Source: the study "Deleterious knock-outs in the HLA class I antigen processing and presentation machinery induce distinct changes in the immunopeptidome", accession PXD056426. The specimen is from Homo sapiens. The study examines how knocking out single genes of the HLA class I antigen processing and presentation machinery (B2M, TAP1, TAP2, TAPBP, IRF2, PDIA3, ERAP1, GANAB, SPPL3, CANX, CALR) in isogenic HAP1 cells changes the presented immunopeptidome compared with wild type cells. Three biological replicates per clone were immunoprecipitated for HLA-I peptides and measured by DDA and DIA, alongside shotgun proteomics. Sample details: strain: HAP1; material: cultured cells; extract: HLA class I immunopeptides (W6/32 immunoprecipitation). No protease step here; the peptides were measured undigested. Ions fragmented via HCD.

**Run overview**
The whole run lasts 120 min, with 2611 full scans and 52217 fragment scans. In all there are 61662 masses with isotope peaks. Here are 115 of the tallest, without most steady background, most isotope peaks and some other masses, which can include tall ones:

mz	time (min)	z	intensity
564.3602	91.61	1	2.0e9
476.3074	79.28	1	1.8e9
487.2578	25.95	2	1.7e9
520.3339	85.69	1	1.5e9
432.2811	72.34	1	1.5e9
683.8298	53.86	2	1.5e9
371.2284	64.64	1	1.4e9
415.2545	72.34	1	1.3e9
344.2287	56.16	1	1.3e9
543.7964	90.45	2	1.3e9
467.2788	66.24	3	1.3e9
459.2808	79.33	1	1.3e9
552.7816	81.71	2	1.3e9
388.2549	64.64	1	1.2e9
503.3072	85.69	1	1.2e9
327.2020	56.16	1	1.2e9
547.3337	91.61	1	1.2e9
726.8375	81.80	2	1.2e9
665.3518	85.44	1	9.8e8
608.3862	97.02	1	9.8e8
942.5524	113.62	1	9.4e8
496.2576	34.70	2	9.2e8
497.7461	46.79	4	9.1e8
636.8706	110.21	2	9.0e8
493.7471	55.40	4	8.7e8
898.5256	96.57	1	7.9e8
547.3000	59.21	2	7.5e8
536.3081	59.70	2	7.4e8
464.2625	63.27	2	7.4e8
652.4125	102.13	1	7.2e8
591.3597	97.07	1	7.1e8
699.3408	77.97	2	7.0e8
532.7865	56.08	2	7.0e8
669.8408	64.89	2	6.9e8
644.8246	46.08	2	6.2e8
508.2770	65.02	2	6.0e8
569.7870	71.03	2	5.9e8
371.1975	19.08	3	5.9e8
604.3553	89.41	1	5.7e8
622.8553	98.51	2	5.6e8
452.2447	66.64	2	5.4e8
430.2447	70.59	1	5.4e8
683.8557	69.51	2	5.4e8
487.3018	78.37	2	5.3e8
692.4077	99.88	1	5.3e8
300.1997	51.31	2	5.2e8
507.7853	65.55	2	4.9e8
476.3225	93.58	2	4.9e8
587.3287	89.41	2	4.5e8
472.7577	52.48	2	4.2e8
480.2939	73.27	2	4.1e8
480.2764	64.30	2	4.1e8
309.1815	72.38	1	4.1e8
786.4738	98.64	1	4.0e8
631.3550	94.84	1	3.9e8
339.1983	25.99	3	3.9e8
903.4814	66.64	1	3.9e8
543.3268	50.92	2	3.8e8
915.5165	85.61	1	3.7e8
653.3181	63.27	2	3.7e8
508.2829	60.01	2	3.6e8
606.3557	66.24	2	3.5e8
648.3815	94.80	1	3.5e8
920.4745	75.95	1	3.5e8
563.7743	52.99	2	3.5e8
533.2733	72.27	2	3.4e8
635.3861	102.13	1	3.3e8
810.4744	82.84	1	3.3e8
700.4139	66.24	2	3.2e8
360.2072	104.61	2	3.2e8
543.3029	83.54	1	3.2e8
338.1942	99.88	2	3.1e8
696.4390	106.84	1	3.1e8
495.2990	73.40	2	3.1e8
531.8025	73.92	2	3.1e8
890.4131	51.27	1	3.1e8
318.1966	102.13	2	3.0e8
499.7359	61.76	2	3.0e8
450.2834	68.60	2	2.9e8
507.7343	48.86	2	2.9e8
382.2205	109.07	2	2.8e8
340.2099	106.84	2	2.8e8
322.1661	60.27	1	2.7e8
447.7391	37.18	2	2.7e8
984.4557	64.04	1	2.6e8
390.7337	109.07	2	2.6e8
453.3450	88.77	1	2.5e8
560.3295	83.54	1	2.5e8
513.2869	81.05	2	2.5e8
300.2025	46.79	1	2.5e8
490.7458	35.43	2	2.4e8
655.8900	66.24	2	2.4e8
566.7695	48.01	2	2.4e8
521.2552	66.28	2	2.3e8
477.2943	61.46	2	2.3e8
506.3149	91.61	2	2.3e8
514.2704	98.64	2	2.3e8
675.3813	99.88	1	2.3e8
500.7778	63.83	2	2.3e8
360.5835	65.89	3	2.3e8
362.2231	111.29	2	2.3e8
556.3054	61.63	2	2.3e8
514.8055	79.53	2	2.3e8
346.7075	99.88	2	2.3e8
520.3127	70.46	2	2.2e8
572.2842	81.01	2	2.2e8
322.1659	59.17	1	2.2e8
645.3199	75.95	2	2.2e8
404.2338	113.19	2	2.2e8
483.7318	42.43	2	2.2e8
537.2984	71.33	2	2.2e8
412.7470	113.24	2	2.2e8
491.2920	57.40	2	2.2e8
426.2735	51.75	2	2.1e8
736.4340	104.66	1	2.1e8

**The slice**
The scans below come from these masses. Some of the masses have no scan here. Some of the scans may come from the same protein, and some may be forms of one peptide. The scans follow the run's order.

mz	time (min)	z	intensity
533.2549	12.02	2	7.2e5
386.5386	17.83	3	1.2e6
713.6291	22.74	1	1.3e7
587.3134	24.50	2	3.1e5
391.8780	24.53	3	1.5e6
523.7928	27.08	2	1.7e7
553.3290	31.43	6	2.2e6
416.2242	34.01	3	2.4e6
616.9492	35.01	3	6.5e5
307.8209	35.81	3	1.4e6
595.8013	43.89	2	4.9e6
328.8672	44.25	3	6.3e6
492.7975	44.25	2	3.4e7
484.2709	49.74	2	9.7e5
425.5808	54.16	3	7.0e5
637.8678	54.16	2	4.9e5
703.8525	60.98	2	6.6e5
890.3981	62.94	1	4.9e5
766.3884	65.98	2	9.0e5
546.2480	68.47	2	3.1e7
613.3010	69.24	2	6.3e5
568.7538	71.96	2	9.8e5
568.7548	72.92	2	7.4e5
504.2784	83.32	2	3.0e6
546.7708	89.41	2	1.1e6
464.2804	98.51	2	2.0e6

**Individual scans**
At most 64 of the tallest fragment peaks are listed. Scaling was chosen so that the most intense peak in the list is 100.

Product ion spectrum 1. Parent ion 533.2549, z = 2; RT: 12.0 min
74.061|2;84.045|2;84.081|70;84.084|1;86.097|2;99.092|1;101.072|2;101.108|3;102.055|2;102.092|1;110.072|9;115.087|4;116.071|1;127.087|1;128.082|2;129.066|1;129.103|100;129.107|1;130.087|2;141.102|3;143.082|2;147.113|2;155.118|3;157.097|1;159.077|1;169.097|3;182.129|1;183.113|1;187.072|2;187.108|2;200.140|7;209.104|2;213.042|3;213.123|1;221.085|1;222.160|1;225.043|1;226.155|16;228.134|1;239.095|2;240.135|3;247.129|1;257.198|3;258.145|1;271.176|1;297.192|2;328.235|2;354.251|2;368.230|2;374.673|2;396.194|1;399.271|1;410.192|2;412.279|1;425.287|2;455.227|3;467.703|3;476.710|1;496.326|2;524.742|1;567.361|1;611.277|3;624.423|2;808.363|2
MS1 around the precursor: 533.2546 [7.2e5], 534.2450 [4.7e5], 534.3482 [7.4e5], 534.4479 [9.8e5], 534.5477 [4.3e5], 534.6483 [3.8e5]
Call: KESEHHADL
Estimated confidence: 0.90
Other candidates: n/a
Protein: Centromere protein F (CENPF, P49454)
Annotated peaks:
imm(E-H2O)	84.045
imm(K-NH3)	84.081
imm(L/I)	86.097
a1+	101.108
imm(E)	102.055
imm(H)	110.072
b2-H2O+	240.135
y2+	247.129
b2+	258.145
b6++	374.673
b7++	410.192
y4+	455.227
b8++	467.703
prec-NH3++	524.742
b5+	611.277
y7+	808.363

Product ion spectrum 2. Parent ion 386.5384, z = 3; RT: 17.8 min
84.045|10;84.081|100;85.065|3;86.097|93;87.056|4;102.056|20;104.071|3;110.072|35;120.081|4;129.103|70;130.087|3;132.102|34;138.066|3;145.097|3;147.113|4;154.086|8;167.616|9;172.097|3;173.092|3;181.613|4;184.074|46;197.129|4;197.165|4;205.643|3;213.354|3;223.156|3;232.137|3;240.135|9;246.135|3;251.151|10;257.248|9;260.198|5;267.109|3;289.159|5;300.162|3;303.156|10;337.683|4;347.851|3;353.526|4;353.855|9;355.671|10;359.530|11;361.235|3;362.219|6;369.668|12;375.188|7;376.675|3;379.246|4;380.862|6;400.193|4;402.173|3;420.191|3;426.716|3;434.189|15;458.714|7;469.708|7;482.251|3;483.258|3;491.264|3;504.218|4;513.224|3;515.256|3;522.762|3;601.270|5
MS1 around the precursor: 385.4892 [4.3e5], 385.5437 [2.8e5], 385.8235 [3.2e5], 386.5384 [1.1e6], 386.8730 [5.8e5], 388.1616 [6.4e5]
Call: KLHENM[+15.9949]EKL
Estimated confidence: 0.99
Other candidates: n/a
Protein: Protein diaphanous homolog 3 (DIAPH3, Q9NSV4)
Annotated peaks:
imm(E-H2O)	84.045
imm(K-NH3)	84.081
imm(L/I)	86.097
imm(N)	87.056
imm(E)	102.056
imm(H)	110.072
y1+	132.102
b3-NH3++	181.613
b4-NH3++	246.135
y2+	260.198
b5-NH3++	303.156
b3-H2O+	361.235
b3-NH3+	362.219
b6-NH3++	376.675
b3+	379.246
prec-NH3+++	380.862
y7-CH4SO++	426.716
y7++	458.714
y8-CH4SO++	483.258
b4-NH3+	491.264
y8++	515.256

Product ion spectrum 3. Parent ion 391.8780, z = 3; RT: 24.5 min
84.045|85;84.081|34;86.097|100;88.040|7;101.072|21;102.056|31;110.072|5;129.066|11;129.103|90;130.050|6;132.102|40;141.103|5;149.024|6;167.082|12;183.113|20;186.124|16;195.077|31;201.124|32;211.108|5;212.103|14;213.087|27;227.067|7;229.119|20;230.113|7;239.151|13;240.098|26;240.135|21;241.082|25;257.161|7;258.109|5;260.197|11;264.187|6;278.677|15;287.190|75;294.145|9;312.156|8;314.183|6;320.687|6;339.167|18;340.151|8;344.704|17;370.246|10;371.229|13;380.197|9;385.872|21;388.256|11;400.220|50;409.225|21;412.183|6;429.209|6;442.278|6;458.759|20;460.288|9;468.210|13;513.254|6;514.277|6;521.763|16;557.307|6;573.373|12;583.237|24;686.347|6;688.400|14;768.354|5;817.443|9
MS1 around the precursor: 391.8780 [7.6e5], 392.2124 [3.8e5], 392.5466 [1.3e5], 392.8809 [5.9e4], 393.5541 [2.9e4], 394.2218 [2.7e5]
Call: QEVEDGKQKL
Estimated confidence: 0.99
Other candidates: n/a
Protein: Centromere protein F (CENPF, P49454)
Annotated peaks:
imm(E-H2O)	84.045
imm(K-NH3)	84.081
imm(L/I)	86.097
imm(D)	88.040
a1+	101.072
imm(E)	102.056
y1+	132.102
int(GK)	186.124
int(EV-CO)	201.124
int(EV-H2O)	211.108
int(EV)	229.119
a2+	230.113
b2-H2O+	240.098
b2-NH3+	241.082
int(KQ)	257.161
b2+	258.109
y2+	260.197
y5-NH3++	278.677
y5++	287.190
int(GKQ)	314.183
b3-H2O+	339.167
b3-NH3+	340.151
y6++	344.704
y3-H2O+	370.246
y3-NH3+	371.229
prec-H2O+++	385.872
y3+	388.256
y7-H2O++	400.220
y7++	409.225
int(DGKQ)	429.209
int(GKQK)	442.278
y8++	458.759
b4-H2O+	468.210
b9-NH3++	513.254
y9-H2O++	514.277
b9++	521.763
y5+	573.373
b5-H2O+	583.237
y6+	688.400
b7-H2O+	768.354
y7+	817.443

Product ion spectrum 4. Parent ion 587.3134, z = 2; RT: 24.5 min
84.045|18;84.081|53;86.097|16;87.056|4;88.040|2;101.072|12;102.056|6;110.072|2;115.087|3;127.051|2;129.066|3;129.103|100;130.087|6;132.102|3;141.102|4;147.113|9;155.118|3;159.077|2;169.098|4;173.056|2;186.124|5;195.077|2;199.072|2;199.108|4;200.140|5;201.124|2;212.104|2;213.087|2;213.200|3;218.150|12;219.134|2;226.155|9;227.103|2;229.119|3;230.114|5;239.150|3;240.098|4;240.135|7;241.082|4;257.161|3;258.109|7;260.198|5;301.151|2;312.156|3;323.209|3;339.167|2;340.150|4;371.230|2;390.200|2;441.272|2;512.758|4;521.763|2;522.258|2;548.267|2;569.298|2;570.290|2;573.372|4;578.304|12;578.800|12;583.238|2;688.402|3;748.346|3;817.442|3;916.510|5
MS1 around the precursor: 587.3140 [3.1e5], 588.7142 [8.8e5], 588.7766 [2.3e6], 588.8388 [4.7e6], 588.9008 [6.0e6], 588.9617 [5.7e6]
Same neutral mass as scan 3, in a different charge state and at about the same time. The peaks in common include that scan's b2+, b9++, y1+, y2+, y5+, y6+ and y7+.
Call: QEVEDGKQKL
Estimated confidence: 0.99
Other candidates: n/a
Protein: Centromere protein F (CENPF, P49454)
Annotated peaks:
imm(E-H2O)	84.045
imm(K-NH3)	84.081
imm(L/I)	86.097
imm(D)	88.040
a1+	101.072
imm(E)	102.056
y1+	132.102
a2+	230.114
b2-H2O+	240.098
b2-NH3+	241.082
b2+	258.109
y2+	260.198
int(DGK)	301.151
b3-H2O+	339.167
b3-NH3+	340.150
y3-NH3+	371.230
b9-H2O++	512.758
b9++	521.763
y5+	573.372
prec-H2O++	578.304
prec-NH3++	578.800
b5-H2O+	583.238
y6+	688.402
y7+	817.442
y8+	916.510

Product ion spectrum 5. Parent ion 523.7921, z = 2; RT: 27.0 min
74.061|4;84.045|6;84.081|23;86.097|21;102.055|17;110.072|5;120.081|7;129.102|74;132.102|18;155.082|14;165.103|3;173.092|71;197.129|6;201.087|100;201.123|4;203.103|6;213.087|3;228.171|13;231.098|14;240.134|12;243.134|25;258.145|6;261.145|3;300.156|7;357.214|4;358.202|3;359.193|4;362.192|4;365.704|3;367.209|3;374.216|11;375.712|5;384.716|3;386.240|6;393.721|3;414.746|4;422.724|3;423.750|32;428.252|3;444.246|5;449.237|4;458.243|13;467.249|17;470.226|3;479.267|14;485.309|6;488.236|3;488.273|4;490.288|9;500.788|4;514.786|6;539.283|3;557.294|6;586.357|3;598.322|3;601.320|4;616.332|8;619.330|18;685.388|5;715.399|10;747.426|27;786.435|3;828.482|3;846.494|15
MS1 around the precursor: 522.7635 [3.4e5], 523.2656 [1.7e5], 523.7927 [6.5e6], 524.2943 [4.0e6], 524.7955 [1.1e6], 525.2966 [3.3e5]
Call: AEVKEKTEL
Estimated confidence: 0.99
Other candidates: n/a
Protein: Centromere protein F (CENPF, P49454)
Annotated peaks:
imm(T)	74.061
imm(E-H2O)	84.045
imm(K-NH3)	84.081
imm(L/I)	86.097
imm(E)	102.055
y1+	132.102
a2+	173.092
b2+	201.087
int(TE-CO)	203.103
int(TE-H2O)	213.087
int(VK)	228.171
int(TE)	231.098
int(KE-H2O)	240.134
y2-H2O+	243.134
int(KE)	258.145
y2+	261.145
b3+	300.156
int(EVK)	357.214
int(EKT)	359.193
y3+	362.192
y6-NH3++	365.704
y6++	374.216
b7-H2O++	384.716
int(KEK)	386.240
b7++	393.721
y7-H2O++	414.746
y7++	423.750
b4+	428.252
b8-H2O++	449.237
b8++	458.243
y8-H2O++	479.267
int(VKEK)	485.309
int(EKTE)	488.236
y8++	488.273
y4+	490.288
prec-H2O++	514.786
b5-H2O+	539.283
b5+	557.294
y5-H2O+	601.320
y5+	619.330
b6+	685.388
y6+	747.426
b7+	786.435
y7-H2O+	828.482
y7+	846.494

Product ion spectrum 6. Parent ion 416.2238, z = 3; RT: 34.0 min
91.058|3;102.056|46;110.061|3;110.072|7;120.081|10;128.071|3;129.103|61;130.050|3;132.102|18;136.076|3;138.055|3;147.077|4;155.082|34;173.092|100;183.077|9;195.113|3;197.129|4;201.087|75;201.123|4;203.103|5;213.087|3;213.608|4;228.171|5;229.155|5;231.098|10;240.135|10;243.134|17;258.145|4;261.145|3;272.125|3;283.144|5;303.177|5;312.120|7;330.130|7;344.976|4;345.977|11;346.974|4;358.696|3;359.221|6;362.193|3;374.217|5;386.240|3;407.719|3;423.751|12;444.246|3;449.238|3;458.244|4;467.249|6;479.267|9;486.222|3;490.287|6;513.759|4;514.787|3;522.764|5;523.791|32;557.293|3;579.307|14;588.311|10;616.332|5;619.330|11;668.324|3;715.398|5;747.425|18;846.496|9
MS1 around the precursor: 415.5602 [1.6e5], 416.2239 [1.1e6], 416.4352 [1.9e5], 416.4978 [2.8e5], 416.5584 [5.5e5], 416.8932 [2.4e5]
Compared with scan 5, this peptide measures about 200.08 Da heavier. Shared peaks include scan 5's y2+, y3+, y4+, y5+, y6+, y6++, y7+ and y7++. Shifted by that mass, divided by the ion's charge: that scan's y8++ to 588.311 (y10++ here).
Call: AEAEVKEKTEL
Estimated confidence: 0.99
Other candidates: n/a
Protein: Centromere protein F (CENPF, P49454)
Annotated peaks:
imm(E)	102.056
y1+	132.102
a2+	173.092
b2-H2O+	183.077
b2+	201.087
int(TE-CO)	203.103
int(TE-H2O)	213.087
int(VK)	228.171
int(TE)	231.098
int(KE-H2O)	240.135
y2-H2O+	243.134
int(KE)	258.145
y2+	261.145
b3+	272.125
int(EAE-H2O)	312.120
int(EAE)	330.130
y3+	362.193
y6++	374.217
int(KEK)	386.240
y7++	423.751
y8-H2O++	479.267
y4+	490.287
y9-H2O++	514.787
y9++	523.791
y10-H2O++	579.307
y10++	588.311
y5+	619.330
y6+	747.425
y7+	846.496

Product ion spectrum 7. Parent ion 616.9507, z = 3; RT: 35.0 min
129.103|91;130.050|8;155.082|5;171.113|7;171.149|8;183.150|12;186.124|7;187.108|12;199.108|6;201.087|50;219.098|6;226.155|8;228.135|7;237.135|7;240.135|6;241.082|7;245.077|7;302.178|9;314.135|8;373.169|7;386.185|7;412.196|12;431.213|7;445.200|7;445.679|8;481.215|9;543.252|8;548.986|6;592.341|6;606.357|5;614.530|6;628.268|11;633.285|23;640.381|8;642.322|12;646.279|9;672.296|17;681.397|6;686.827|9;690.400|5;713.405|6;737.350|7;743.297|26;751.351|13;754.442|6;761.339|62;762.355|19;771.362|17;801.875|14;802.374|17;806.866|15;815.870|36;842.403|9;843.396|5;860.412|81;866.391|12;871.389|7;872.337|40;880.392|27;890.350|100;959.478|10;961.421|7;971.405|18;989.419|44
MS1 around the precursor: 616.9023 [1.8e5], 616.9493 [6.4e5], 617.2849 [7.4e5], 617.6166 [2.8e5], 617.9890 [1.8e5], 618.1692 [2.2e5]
Call: EGSRTDDEVVQREEEA
Estimated confidence: 0.99
Other candidates: n/a
Protein: Endoplasmin (HSP90B1, P14625)
Annotated peaks:
y2-H2O+	201.087
y2+	219.098
int(VQ)	228.135
int(DE)	245.077
b4-H2O+	412.196
b8++	445.679
int(QREE)	543.252
b6-H2O+	628.268
y5+	633.285
b6+	646.279
b12++	686.827
b7-H2O+	743.297
b13++	751.351
y6+	761.339
b14-H2O++	806.866
b14++	815.870
y7-H2O+	842.403
y7+	860.412
b15-H2O++	871.389
b8-H2O+	872.337
b15++	880.392
b8+	890.350
y8+	959.478
a9+	961.421
b9-H2O+	971.405
b9+	989.419

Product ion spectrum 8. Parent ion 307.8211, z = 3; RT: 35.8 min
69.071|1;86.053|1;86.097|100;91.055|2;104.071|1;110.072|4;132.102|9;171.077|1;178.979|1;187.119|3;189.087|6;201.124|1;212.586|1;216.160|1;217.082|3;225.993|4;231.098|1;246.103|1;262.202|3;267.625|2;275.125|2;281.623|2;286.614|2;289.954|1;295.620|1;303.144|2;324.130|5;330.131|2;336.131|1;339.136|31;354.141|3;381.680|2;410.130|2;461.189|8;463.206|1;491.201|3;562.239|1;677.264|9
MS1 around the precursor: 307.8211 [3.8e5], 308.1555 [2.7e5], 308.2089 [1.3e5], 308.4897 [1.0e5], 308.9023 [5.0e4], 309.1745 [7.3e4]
Call: SEHHADLL
Estimated confidence: 0.99
Other candidates: n/a
Protein: Centromere protein F (CENPF, P49454)
Annotated peaks:
imm(L/I)	86.097
imm(H)	110.072
y1+	132.102
a2+	189.087
b2+	217.082
b4++	246.103
int(HH)	275.125
b5++	281.623
int(HAD)	324.130
b6-H2O++	330.131
b3-H2O+	336.131
b6++	339.136
b3+	354.141
int(HHAD)	461.189
a4+	463.206
b4+	491.201
b5+	562.239
b6+	677.264

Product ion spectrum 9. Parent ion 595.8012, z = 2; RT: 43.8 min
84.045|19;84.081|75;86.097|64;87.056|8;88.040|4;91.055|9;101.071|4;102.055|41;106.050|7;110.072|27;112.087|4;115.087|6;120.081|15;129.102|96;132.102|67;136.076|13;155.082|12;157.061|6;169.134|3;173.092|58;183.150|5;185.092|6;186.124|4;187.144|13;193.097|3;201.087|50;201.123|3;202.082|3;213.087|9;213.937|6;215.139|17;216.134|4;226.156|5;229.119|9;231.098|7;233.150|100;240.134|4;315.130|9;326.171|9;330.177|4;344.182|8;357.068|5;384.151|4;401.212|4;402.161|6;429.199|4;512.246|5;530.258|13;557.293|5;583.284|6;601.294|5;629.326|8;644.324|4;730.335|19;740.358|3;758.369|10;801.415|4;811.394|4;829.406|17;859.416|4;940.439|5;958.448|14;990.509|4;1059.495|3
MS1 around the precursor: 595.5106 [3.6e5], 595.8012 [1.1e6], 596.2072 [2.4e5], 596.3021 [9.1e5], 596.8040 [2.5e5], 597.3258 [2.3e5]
Call: AENSKAEVETL
Estimated confidence: 0.99
Other candidates: n/a
Protein: Centromere protein F (CENPF, P49454)
Annotated peaks:
imm(E-H2O)	84.045
imm(K-NH3)	84.081
imm(L/I)	86.097
imm(N)	87.056
imm(E)	102.055
y1+	132.102
a2+	173.092
b2+	201.087
int(EV-CO)	201.123
int(NS)	202.082
int(ET-H2O)	213.087
y2-H2O+	215.139
int(SK)	216.134
int(EV)	229.119
int(ET)	231.098
y2+	233.150
b3+	315.130
int(NSK)	330.177
y3-H2O+	344.182
b4-H2O+	384.151
int(NSKA)	401.212
b4+	402.161
int(AEVE)	429.199
b5-H2O+	512.246
b5+	530.258
b6-H2O+	583.284
b6+	601.294
b7+	730.335
a8+	801.415
b8-H2O+	811.394
b8+	829.406
b9-H2O+	940.439
b9+	958.448
y9+	990.509
b10+	1059.495

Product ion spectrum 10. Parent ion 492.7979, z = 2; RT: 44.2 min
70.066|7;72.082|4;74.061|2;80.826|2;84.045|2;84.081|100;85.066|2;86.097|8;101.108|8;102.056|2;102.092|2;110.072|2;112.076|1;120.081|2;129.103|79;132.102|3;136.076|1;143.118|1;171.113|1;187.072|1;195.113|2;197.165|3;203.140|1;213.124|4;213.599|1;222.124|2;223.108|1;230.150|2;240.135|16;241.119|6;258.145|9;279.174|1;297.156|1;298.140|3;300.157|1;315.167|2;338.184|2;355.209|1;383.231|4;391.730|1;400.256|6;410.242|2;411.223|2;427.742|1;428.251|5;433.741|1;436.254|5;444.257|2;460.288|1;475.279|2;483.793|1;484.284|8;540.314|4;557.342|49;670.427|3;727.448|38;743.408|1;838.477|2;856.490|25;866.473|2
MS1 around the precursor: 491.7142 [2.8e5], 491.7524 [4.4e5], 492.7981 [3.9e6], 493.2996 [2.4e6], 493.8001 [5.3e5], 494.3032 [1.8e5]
Call: KEGLPTRAL
Estimated confidence: 0.99
Other candidates: n/a
Protein: Centromere protein F (CENPF, P49454)
Annotated peaks:
imm(P)	70.066
imm(T)	74.061
imm(E-H2O)	84.045
imm(K-NH3)	84.081
imm(L/I)	86.097
a1+	101.108
imm(E)	102.056
y1+	132.102
int(GL-CO)	143.118
int(GL)	171.113
int(EG)	187.072
y2+	203.140
a2+	230.150
b2-H2O+	240.135
b2-NH3+	241.119
b2+	258.145
y5++	279.174
b3-H2O+	297.156
b3-NH3+	298.140
int(EGL)	300.157
b3+	315.167
int(PTR)	355.209
b7++	391.730
a4+	400.256
b4-H2O+	410.242
b4-NH3+	411.223
b4+	428.251
y4+	460.288
prec-H2O++	483.793
prec-NH3++	484.284
y5-NH3+	540.314
y5+	557.342
y6+	670.427
y7+	727.448
y8-H2O+	838.477
y8+	856.490

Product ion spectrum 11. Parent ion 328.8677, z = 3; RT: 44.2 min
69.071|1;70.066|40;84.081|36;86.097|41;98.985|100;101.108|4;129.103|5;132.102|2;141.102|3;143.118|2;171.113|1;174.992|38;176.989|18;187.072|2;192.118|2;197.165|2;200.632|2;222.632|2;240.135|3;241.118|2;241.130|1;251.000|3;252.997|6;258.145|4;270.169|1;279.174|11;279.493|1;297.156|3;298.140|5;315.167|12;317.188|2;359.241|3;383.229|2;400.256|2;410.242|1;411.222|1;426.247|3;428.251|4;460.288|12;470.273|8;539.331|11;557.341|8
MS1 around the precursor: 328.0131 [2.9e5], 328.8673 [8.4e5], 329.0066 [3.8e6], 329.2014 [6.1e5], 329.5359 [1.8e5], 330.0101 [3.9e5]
Same neutral mass as scan 10, at another charge and at about the same time. The peaks in common include scan 10's b2+, b3+, b4+, y1+, y4+, y5+ and y5++.
Call: KEGLPTRAL
Estimated confidence: 0.99
Other candidates: n/a
Protein: Centromere protein F (CENPF, P49454)
Annotated peaks:
imm(P)	70.066
imm(K-NH3)	84.081
imm(L/I)	86.097
a1+	101.108
y1+	132.102
int(GL-CO)	143.118
int(GL)	171.113
int(EG)	187.072
b2-H2O+	240.135
b2-NH3+	241.118
b2+	258.145
y5-H2O++	270.169
y5++	279.174
b3-H2O+	297.156
b3-NH3+	298.140
b3+	315.167
y3+	359.241
a4+	400.256
b4-H2O+	410.242
b4-NH3+	411.222
int(PTRA)	426.247
b4+	428.251
y4+	460.288
y5-H2O+	539.331
y5+	557.341

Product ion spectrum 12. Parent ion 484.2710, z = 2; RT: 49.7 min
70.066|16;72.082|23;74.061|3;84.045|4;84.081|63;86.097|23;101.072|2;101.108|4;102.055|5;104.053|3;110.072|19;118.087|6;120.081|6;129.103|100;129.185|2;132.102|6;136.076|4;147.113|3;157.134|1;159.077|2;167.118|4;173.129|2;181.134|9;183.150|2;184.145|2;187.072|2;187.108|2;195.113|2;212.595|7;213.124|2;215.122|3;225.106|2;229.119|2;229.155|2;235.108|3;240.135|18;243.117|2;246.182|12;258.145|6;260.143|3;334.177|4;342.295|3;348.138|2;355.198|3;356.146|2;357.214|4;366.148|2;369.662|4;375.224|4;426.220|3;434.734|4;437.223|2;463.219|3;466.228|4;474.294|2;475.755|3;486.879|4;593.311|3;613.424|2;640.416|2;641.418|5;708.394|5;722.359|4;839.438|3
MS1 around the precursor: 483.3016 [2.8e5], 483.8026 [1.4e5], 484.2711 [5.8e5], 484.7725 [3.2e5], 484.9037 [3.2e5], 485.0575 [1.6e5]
Call: KMSFVEKV
Estimated confidence: 0.99
Other candidates: n/a
Protein: Centromere protein F (CENPF, P49454)
Annotated peaks:
imm(V)	72.082
imm(E-H2O)	84.045
imm(K-NH3)	84.081
a1+	101.108
imm(E)	102.055
imm(M)	104.053
y1+	118.087
imm(F)	120.081
y2-NH3+	229.155
b2-NH3+	243.117
y2+	246.182
b2+	260.143
y3-H2O+	357.214
y3+	375.224
y4+	474.294
prec-NH3++	475.755
b5+	593.311
y6+	708.394
b6+	722.359
y7+	839.438

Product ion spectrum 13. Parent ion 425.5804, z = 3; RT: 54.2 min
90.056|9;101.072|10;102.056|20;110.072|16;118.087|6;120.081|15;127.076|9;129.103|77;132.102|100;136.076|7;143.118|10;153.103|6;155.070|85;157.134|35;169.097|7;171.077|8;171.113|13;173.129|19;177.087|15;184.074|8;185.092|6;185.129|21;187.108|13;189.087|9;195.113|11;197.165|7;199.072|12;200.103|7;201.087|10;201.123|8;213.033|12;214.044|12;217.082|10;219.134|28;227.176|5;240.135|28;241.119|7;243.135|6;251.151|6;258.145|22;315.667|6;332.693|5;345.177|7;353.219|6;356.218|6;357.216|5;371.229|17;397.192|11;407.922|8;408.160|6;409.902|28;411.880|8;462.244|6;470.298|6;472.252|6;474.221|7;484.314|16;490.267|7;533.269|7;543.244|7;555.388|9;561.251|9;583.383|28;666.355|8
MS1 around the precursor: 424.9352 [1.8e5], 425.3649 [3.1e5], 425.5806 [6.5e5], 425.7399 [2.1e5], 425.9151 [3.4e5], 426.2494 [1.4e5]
Call: KELLVKESESL
Estimated confidence: 0.99
Other candidates: n/a
Protein: Centromere protein F (CENPF, P49454)
Annotated peaks:
imm(E)	102.056
y1+	132.102
y2-H2O+	201.123
y2+	219.134
b2-H2O+	240.135
b2-NH3+	241.119
b2+	258.145
int(KES)	345.177
b3-H2O+	353.219
int(ELL)	356.218
int(VKE)	357.216
b3+	371.229
int(LVKE)	470.298
int(KESE)	474.221
b4+	484.314
a5+	555.388
b5+	583.383

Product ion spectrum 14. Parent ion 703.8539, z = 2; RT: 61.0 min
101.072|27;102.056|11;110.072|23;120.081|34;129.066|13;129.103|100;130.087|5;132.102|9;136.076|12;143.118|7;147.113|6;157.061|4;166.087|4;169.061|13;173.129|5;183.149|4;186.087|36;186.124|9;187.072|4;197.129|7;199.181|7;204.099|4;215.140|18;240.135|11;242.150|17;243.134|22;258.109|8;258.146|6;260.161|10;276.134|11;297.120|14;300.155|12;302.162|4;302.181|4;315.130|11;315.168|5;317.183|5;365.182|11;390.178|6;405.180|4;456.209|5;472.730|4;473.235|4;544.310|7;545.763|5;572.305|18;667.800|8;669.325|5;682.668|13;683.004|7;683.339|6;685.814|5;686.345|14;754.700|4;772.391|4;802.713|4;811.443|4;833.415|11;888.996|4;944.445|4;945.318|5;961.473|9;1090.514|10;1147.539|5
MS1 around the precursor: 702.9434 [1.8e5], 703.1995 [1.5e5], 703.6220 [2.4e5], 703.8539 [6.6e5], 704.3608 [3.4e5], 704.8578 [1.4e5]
Call: KESQVNFQEGQL
Estimated confidence: 0.99
Other candidates: n/a
Protein: Centromere protein F (CENPF, P49454)
Annotated peaks:
imm(Q)	101.072
imm(E)	102.056
imm(F)	120.081
y1+	132.102
b2-H2O+	240.135
y2-H2O+	242.150
y2-NH3+	243.134
b2+	258.146
y2+	260.161
int(QEG-H2O)	297.120
y3-NH3+	300.155
int(QEG)	315.130
int(SQV)	315.168
y3+	317.183
int(NFQ)	390.178
int(FQE)	405.180
b4-NH3+	456.209
b8-NH3++	472.730
b4+	473.235
a5+	544.310
b9++	545.763
b5+	572.305
b6-NH3+	669.325
b6+	686.345
b7+	833.415
b8-NH3+	944.445
b8+	961.473
b9+	1090.514
b10+	1147.539

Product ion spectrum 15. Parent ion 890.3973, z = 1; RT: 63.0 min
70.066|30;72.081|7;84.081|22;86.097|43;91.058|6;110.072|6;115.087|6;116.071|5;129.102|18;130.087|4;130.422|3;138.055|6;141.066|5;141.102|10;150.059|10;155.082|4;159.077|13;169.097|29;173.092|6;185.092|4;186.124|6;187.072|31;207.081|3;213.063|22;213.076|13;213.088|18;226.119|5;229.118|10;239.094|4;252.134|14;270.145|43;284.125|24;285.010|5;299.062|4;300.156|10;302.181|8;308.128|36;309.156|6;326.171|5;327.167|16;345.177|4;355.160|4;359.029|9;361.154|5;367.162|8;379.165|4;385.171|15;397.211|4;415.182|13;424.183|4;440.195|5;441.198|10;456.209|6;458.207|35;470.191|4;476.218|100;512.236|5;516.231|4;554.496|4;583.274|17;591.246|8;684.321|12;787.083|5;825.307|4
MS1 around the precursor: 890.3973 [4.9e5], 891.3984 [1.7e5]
Call: GEIDPATGM
Estimated confidence: 0.99
Other candidates: n/a
Protein: 6-pyruvoyl tetrahydrobiopterin synthase (PTS, Q03393)
Annotated peaks:
imm(P)	70.066
imm(L/I)	86.097
int(PA-CO)	141.102
y1+	150.059
int(AT-H2O)	155.082
a2+	159.077
int(PA)	169.097
int(AT)	173.092
int(DP-CO)	185.092
b2+	187.072
y2+	207.081
int(DP)	213.088
int(ID)	229.118
int(PAT-H2O)	252.134
int(PAT)	270.145
int(DPA)	284.125
b3+	300.156
y3+	308.128
int(IDP)	326.171
int(PATG)	327.167
y4-H2O+	361.154
y4+	379.165
int(DPAT)	385.171
int(IDPA)	397.211
b4+	415.182
y5-H2O+	458.207
y5+	476.218
b5+	512.236
b6+	583.274
y6+	591.246
b7+	684.321

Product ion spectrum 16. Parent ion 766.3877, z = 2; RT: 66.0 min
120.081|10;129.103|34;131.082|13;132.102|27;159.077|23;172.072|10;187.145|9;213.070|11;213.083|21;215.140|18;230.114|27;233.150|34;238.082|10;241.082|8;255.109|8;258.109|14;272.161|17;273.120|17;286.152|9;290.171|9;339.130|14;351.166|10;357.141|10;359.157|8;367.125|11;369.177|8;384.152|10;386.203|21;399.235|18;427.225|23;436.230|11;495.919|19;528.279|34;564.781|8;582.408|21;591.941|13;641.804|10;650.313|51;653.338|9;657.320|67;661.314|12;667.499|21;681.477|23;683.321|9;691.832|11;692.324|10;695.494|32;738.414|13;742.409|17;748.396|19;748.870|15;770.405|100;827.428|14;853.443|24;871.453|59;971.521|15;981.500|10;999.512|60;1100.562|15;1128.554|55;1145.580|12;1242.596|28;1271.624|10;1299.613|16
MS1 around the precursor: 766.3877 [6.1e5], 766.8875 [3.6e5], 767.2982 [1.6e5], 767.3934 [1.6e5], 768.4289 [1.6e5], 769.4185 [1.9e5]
Call: REIEELTQENGTL
Estimated confidence: 0.99
Other candidates: n/a
Protein: Centromere protein F (CENPF, P49454)
Annotated peaks:
int(GT-CO)	131.082
y1+	132.102
int(GT)	159.077
int(NG)	172.072
y2-H2O+	215.140
int(TQ)	230.114
y2+	233.150
int(NGT-H2O)	255.109
int(QE)	258.109
y3-H2O+	272.161
int(NGT)	273.120
b2+	286.152
y3+	290.171
int(TQE)	359.157
y4-H2O+	386.203
b3+	399.235
b7-H2O++	427.225
b7++	436.230
b4+	528.279
b9++	564.781
b11-NH3++	641.804
b11++	650.313
b5+	657.320
y6+	661.314
b12-H2O++	691.832
b12-NH3++	692.324
a6+	742.409
b6+	770.405
b7-H2O+	853.443
b7+	871.453
a8+	971.521
b8-H2O+	981.500
b8+	999.512
a9+	1100.562
b9+	1128.554
b10+	1242.596
a11+	1271.624
b11+	1299.613

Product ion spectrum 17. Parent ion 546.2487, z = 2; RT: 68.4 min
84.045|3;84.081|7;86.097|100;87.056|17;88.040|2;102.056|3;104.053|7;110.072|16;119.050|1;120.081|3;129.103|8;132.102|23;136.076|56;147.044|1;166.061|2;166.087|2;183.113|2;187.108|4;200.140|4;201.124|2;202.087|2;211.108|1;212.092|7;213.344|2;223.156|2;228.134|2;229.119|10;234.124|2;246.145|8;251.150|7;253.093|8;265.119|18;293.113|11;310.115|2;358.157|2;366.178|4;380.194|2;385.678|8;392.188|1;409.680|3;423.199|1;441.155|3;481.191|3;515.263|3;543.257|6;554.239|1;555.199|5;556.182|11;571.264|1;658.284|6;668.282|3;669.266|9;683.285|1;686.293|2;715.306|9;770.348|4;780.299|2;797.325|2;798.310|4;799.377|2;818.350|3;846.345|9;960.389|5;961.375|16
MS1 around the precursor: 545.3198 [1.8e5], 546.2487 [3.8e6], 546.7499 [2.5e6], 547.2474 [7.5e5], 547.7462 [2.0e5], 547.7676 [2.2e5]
Call: YEIHDGMNL
Estimated confidence: 0.99
Other candidates: n/a
Protein: Ubiquitin-like protein 5 (UBL5, Q9BZL1)
Annotated peaks:
imm(E-H2O)	84.045
imm(L/I)	86.097
imm(N)	87.056
imm(D)	88.040
imm(E)	102.056
imm(M)	104.053
imm(H)	110.072
y1+	132.102
imm(Y)	136.076
int(IH-CO)	223.156
y2-H2O+	228.134
y2-NH3+	229.119
y2+	246.145
int(IH)	251.150
int(HD)	253.093
a2+	265.119
b2+	293.113
int(HDG)	310.115
b6++	358.157
int(IHD)	366.178
int(EIH)	380.194
int(IHDG)	423.199
int(HDGM)	441.155
a4+	515.263
b4+	543.257
b5+	658.284
y6-H2O+	668.282
y6-NH3+	669.266
y6+	686.293
b6+	715.306
y7+	799.377
a7+	818.350
b7+	846.345
b8+	960.389

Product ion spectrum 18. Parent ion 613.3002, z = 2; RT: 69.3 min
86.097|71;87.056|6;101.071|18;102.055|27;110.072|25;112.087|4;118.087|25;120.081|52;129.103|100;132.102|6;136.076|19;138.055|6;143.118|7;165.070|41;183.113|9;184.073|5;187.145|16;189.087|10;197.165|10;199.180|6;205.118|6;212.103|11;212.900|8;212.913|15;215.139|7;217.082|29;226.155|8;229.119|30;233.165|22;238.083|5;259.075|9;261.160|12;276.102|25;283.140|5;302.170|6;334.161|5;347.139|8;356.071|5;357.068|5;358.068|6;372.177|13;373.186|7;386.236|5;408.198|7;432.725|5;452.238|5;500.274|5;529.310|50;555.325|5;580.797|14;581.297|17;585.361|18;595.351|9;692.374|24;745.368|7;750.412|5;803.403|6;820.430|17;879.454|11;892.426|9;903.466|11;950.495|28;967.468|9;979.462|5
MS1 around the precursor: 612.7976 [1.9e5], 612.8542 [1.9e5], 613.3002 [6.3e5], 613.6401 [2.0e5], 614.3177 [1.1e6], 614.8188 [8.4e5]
Call: M[+15.9949]QAERIFSEV
Estimated confidence: 0.99
Other candidates: n/a
Protein: Cell division cycle protein 27 homolog (CDC27, P30260)
Annotated peaks:
imm(L/I)	86.097
imm(Q)	101.071
imm(E)	102.055
imm(R-NH3)	112.087
y1+	118.087
imm(F)	120.081
b2-CH4SO+	212.103
y2-H2O+	229.119
b2-NH3+	259.075
b2+	276.102
b3-CH4SO+	283.140
y3+	334.161
b3+	347.139
b6++	373.186
prec-CH4SO++	581.297
b6+	745.368
y6+	750.412
y7+	879.454
b7+	892.426
y8+	950.495
b8+	979.462

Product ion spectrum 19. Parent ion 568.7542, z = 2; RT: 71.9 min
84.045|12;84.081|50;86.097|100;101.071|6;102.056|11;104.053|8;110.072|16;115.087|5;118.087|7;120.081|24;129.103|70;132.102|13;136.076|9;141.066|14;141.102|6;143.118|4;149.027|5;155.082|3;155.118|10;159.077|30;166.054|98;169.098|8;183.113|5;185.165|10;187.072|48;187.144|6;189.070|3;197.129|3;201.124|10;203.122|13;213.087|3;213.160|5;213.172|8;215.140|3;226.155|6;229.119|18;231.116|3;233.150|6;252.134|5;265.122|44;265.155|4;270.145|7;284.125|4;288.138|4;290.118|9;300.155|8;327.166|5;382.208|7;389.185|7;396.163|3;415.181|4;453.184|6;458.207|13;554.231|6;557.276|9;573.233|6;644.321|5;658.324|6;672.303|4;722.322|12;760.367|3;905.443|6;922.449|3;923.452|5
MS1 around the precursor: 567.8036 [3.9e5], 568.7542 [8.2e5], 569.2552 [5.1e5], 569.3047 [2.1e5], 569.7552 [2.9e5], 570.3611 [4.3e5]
Against scan 15, the neutral mass is about 246.10 Da heavier. Recurring here: that scan's b2+, b3+ and b4+. Shifted by that mass: that scan's y1+ to 396.163 (y3+ here), y2+ to 453.184 (y4+ here), y3+ to 554.231 (y5+ here), y5+ to 722.322 (y7+ here).
Call: GEIDPATGMVM[+15.9949]
Estimated confidence: 0.99
Other candidates: n/a
Protein: 6-pyruvoyl tetrahydrobiopterin synthase (PTS, Q03393)
Annotated peaks:
imm(E-H2O)	84.045
imm(L/I)	86.097
imm(E)	102.056
imm(M)	104.053
int(PA-CO)	141.102
a2+	159.077
y1+	166.054
int(PA)	169.098
b2+	187.072
int(GM)	189.070
y2-CH4SO+	201.124
int(MV-CO)	203.122
int(DP)	213.087
int(ID)	229.119
int(MV)	231.116
int(PAT-H2O)	252.134
y2+	265.122
int(PAT)	270.145
int(DPA)	284.125
int(GMV)	288.138
int(TGM)	290.118
b3+	300.155
int(PATG)	327.166
y4-CH4SO+	389.185
y3+	396.163
b4+	415.181
y4+	453.184
int(PATGM)	458.207
y5+	554.231
int(PATGMV)	557.276
y7-CH4SO+	658.324
y7+	722.322

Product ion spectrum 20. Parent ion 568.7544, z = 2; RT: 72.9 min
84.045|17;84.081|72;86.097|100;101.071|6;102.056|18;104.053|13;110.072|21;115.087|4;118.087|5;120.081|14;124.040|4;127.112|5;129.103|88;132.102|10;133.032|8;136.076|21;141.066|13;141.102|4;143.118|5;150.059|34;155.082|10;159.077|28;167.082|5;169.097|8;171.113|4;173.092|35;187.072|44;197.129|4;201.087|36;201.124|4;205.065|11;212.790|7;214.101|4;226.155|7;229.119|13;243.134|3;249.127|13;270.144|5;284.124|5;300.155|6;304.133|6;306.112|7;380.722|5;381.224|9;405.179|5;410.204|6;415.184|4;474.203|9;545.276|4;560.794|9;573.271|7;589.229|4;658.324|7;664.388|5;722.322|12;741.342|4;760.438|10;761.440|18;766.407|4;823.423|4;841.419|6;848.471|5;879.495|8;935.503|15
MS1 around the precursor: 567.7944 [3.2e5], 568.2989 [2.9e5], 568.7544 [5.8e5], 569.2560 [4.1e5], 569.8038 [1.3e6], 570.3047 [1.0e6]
The same precursor as scan 19. A modification may sit on another residue here, which would move the fragments between the two sites. Recurring here: scan 19's b2+, b3+, b4+ and y7+.
Call: GEIDPATGM[+15.9949]VM
Estimated confidence: 0.99
Other candidates: n/a
Protein: 6-pyruvoyl tetrahydrobiopterin synthase (PTS, Q03393)
Annotated peaks:
imm(E-H2O)	84.045
imm(L/I)	86.097
imm(E)	102.056
imm(M)	104.053
y1+	150.059
a2+	159.077
b2+	187.072
y2+	249.127
int(PAT)	270.144
int(DPA)	284.124
b3+	300.155
int(GM[+15.9949]V)	304.133
int(TGM[+15.9949])	306.112
int(TGM[+15.9949]V)	405.179
b4+	415.184
int(PATGM[+15.9949])	474.203
int(PATGM[+15.9949]V)	573.271
y7-CH4SO+	658.324
y7+	722.322
b8+	741.342

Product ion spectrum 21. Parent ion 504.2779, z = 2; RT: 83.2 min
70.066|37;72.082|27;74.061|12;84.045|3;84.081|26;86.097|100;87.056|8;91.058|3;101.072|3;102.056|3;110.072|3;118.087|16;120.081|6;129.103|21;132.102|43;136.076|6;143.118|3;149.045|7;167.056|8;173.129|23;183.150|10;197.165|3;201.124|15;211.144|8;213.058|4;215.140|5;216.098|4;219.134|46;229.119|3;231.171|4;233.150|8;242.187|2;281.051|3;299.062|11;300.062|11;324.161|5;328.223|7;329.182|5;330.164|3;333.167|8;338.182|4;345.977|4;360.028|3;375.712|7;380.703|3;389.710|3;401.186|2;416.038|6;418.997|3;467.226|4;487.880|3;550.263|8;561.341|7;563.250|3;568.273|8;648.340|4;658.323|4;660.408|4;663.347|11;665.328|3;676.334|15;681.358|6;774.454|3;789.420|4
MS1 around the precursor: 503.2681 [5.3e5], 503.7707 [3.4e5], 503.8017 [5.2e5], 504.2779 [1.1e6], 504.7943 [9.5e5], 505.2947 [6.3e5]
Call: KEMSSIISL
Estimated confidence: 0.98
Other candidates: n/a
Protein: Centromere protein F (CENPF, P49454)
Annotated peaks:
imm(E-H2O)	84.045
imm(K-NH3)	84.081
imm(L/I)	86.097
imm(E)	102.056
y1+	132.102
y2-H2O+	201.124
y2+	219.134
b5+	563.250
a6+	648.340
b6-H2O+	658.323
b6+	676.334
b7+	789.420

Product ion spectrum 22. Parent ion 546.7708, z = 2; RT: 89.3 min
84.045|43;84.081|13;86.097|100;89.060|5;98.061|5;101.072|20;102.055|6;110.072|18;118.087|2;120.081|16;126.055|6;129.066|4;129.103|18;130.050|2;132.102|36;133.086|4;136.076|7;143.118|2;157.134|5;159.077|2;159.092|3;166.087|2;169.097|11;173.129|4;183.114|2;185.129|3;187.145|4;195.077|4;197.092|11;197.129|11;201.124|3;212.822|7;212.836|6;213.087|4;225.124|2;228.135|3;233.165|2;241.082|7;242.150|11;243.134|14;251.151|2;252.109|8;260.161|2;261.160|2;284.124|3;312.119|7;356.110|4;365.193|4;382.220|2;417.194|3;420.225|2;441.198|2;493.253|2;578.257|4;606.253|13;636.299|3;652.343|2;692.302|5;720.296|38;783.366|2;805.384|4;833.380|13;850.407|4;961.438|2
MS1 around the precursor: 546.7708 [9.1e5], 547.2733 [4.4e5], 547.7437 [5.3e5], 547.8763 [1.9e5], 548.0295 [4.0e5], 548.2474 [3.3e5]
Call: [-17.0265]-QEDIHNLQL
Estimated confidence: 0.99
Other candidates: n/a
Protein: Centromere protein F (CENPF, P49454)
Annotated peaks:
a1+	84.045
imm(L/I)	86.097
imm(Q)	101.072
imm(E)	102.055
imm(H)	110.072
y1+	132.102
a2+	213.087
int(NL)	228.135
b2+	241.082
y2-H2O+	242.150
y2-NH3+	243.134
int(IH)	251.151
int(HN)	252.109
y2+	260.161
b3+	356.110
int(IHN)	365.193
b7++	417.194
int(HNLQ)	493.253
a5+	578.257
b5+	606.253
a6+	692.302
b6+	720.296
a7+	805.384
b7+	833.380
b8+	961.438

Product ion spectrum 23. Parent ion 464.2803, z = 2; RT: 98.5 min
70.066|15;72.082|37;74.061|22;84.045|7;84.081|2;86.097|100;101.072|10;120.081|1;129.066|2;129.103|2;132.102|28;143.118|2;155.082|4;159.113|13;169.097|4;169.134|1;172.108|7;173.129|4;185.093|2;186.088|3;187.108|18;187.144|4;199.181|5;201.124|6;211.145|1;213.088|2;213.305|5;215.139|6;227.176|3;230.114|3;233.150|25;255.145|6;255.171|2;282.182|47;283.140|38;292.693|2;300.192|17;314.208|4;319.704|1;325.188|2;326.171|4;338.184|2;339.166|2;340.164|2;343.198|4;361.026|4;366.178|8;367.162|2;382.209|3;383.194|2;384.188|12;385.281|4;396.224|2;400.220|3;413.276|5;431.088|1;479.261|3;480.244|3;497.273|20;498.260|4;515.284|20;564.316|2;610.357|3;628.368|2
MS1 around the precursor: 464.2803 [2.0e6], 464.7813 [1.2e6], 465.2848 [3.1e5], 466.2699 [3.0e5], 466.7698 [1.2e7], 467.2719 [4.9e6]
Call: VSILPGQTL
Estimated confidence: 0.99
Other candidates: n/a
Protein: Retinoblastoma-like protein 1 (RBL1, P28749)
Annotated peaks:
imm(P)	70.066
imm(V)	72.082
imm(T)	74.061
imm(Q-NH3)	84.045
imm(L/I)	86.097
imm(Q)	101.072
y1+	132.102
int(PG)	155.082
a2+	159.113
b2-H2O+	169.097
int(SI-CO)	173.129
int(GQ)	186.088
b2+	187.108
int(IL-CO)	199.181
int(SI)	201.124
int(LP)	211.145
y2-H2O+	215.139
int(IL)	227.176
int(QT)	230.114
y2+	233.150
b3-H2O+	282.182
int(PGQ)	283.140
b3+	300.192
int(SIL)	314.208
y3-H2O+	343.198
int(PGQT)	384.188
a4+	385.281
int(LPGQ)	396.224
y4-H2O+	400.220
b4+	413.276
y5-H2O+	497.273
y5-NH3+	498.260
y5+	515.284
y6-H2O+	610.357
y6+	628.368

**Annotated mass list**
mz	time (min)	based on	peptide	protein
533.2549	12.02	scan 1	KESEHHADL	CENPF
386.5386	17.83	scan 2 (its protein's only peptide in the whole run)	KLHENM[+15.9949]EKL	DIAPH3 (rests on one peptide)
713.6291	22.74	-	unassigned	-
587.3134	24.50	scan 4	QEVEDGKQKL	CENPF
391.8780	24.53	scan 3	QEVEDGKQKL	CENPF
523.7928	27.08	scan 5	AEVKEKTEL	CENPF
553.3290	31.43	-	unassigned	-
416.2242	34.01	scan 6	AEAEVKEKTEL	CENPF
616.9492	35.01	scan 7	EGSRTDDEVVQREEEA	HSP90B1
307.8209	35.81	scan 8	SEHHADLL	CENPF
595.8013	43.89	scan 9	AENSKAEVETL	CENPF
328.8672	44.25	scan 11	KEGLPTRAL	CENPF
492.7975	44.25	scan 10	KEGLPTRAL	CENPF
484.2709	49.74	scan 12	KMSFVEKV	CENPF
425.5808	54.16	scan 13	KELLVKESESL	CENPF
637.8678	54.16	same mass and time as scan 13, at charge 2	KELLVKESESL	CENPF
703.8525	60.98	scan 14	KESQVNFQEGQL	CENPF
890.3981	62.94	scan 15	GEIDPATGM	PTS
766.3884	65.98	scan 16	REIEELTQENGTL	CENPF
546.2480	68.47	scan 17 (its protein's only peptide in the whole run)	YEIHDGMNL	UBL5 (rests on one peptide)
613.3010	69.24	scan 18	M[+15.9949]QAERIFSEV	CDC27
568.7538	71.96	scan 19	GEIDPATGMVM[+15.9949]	PTS
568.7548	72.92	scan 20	GEIDPATGM[+15.9949]VM	PTS
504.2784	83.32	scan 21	KEMSSIISL	CENPF
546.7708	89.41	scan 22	[-17.0265]-QEDIHNLQL	CENPF
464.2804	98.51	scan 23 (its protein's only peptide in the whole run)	VSILPGQTL	RBL1 (rests on one peptide)

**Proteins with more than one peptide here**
- Scans 1, 3, 4, 5, 6, 8, 9, 10, 11, 12, 13, 14, 16, 21 and 22: 13 peptides of Centromere protein F (CENPF, P49454). These scans cover residues 9-17, 93-104, 956-964, 967-979, 1766-1774, 2005-2015, 2065-2075, 2177-2187, 2325-2334, 2508-2517 and 2604-2611 of its 3114 residues.
- Scans 15, 19 and 20: 2 peptides of 6-pyruvoyl tetrahydrobiopterin synthase (PTS, Q03393). These scans cover residues 61-71 of its 145 residues.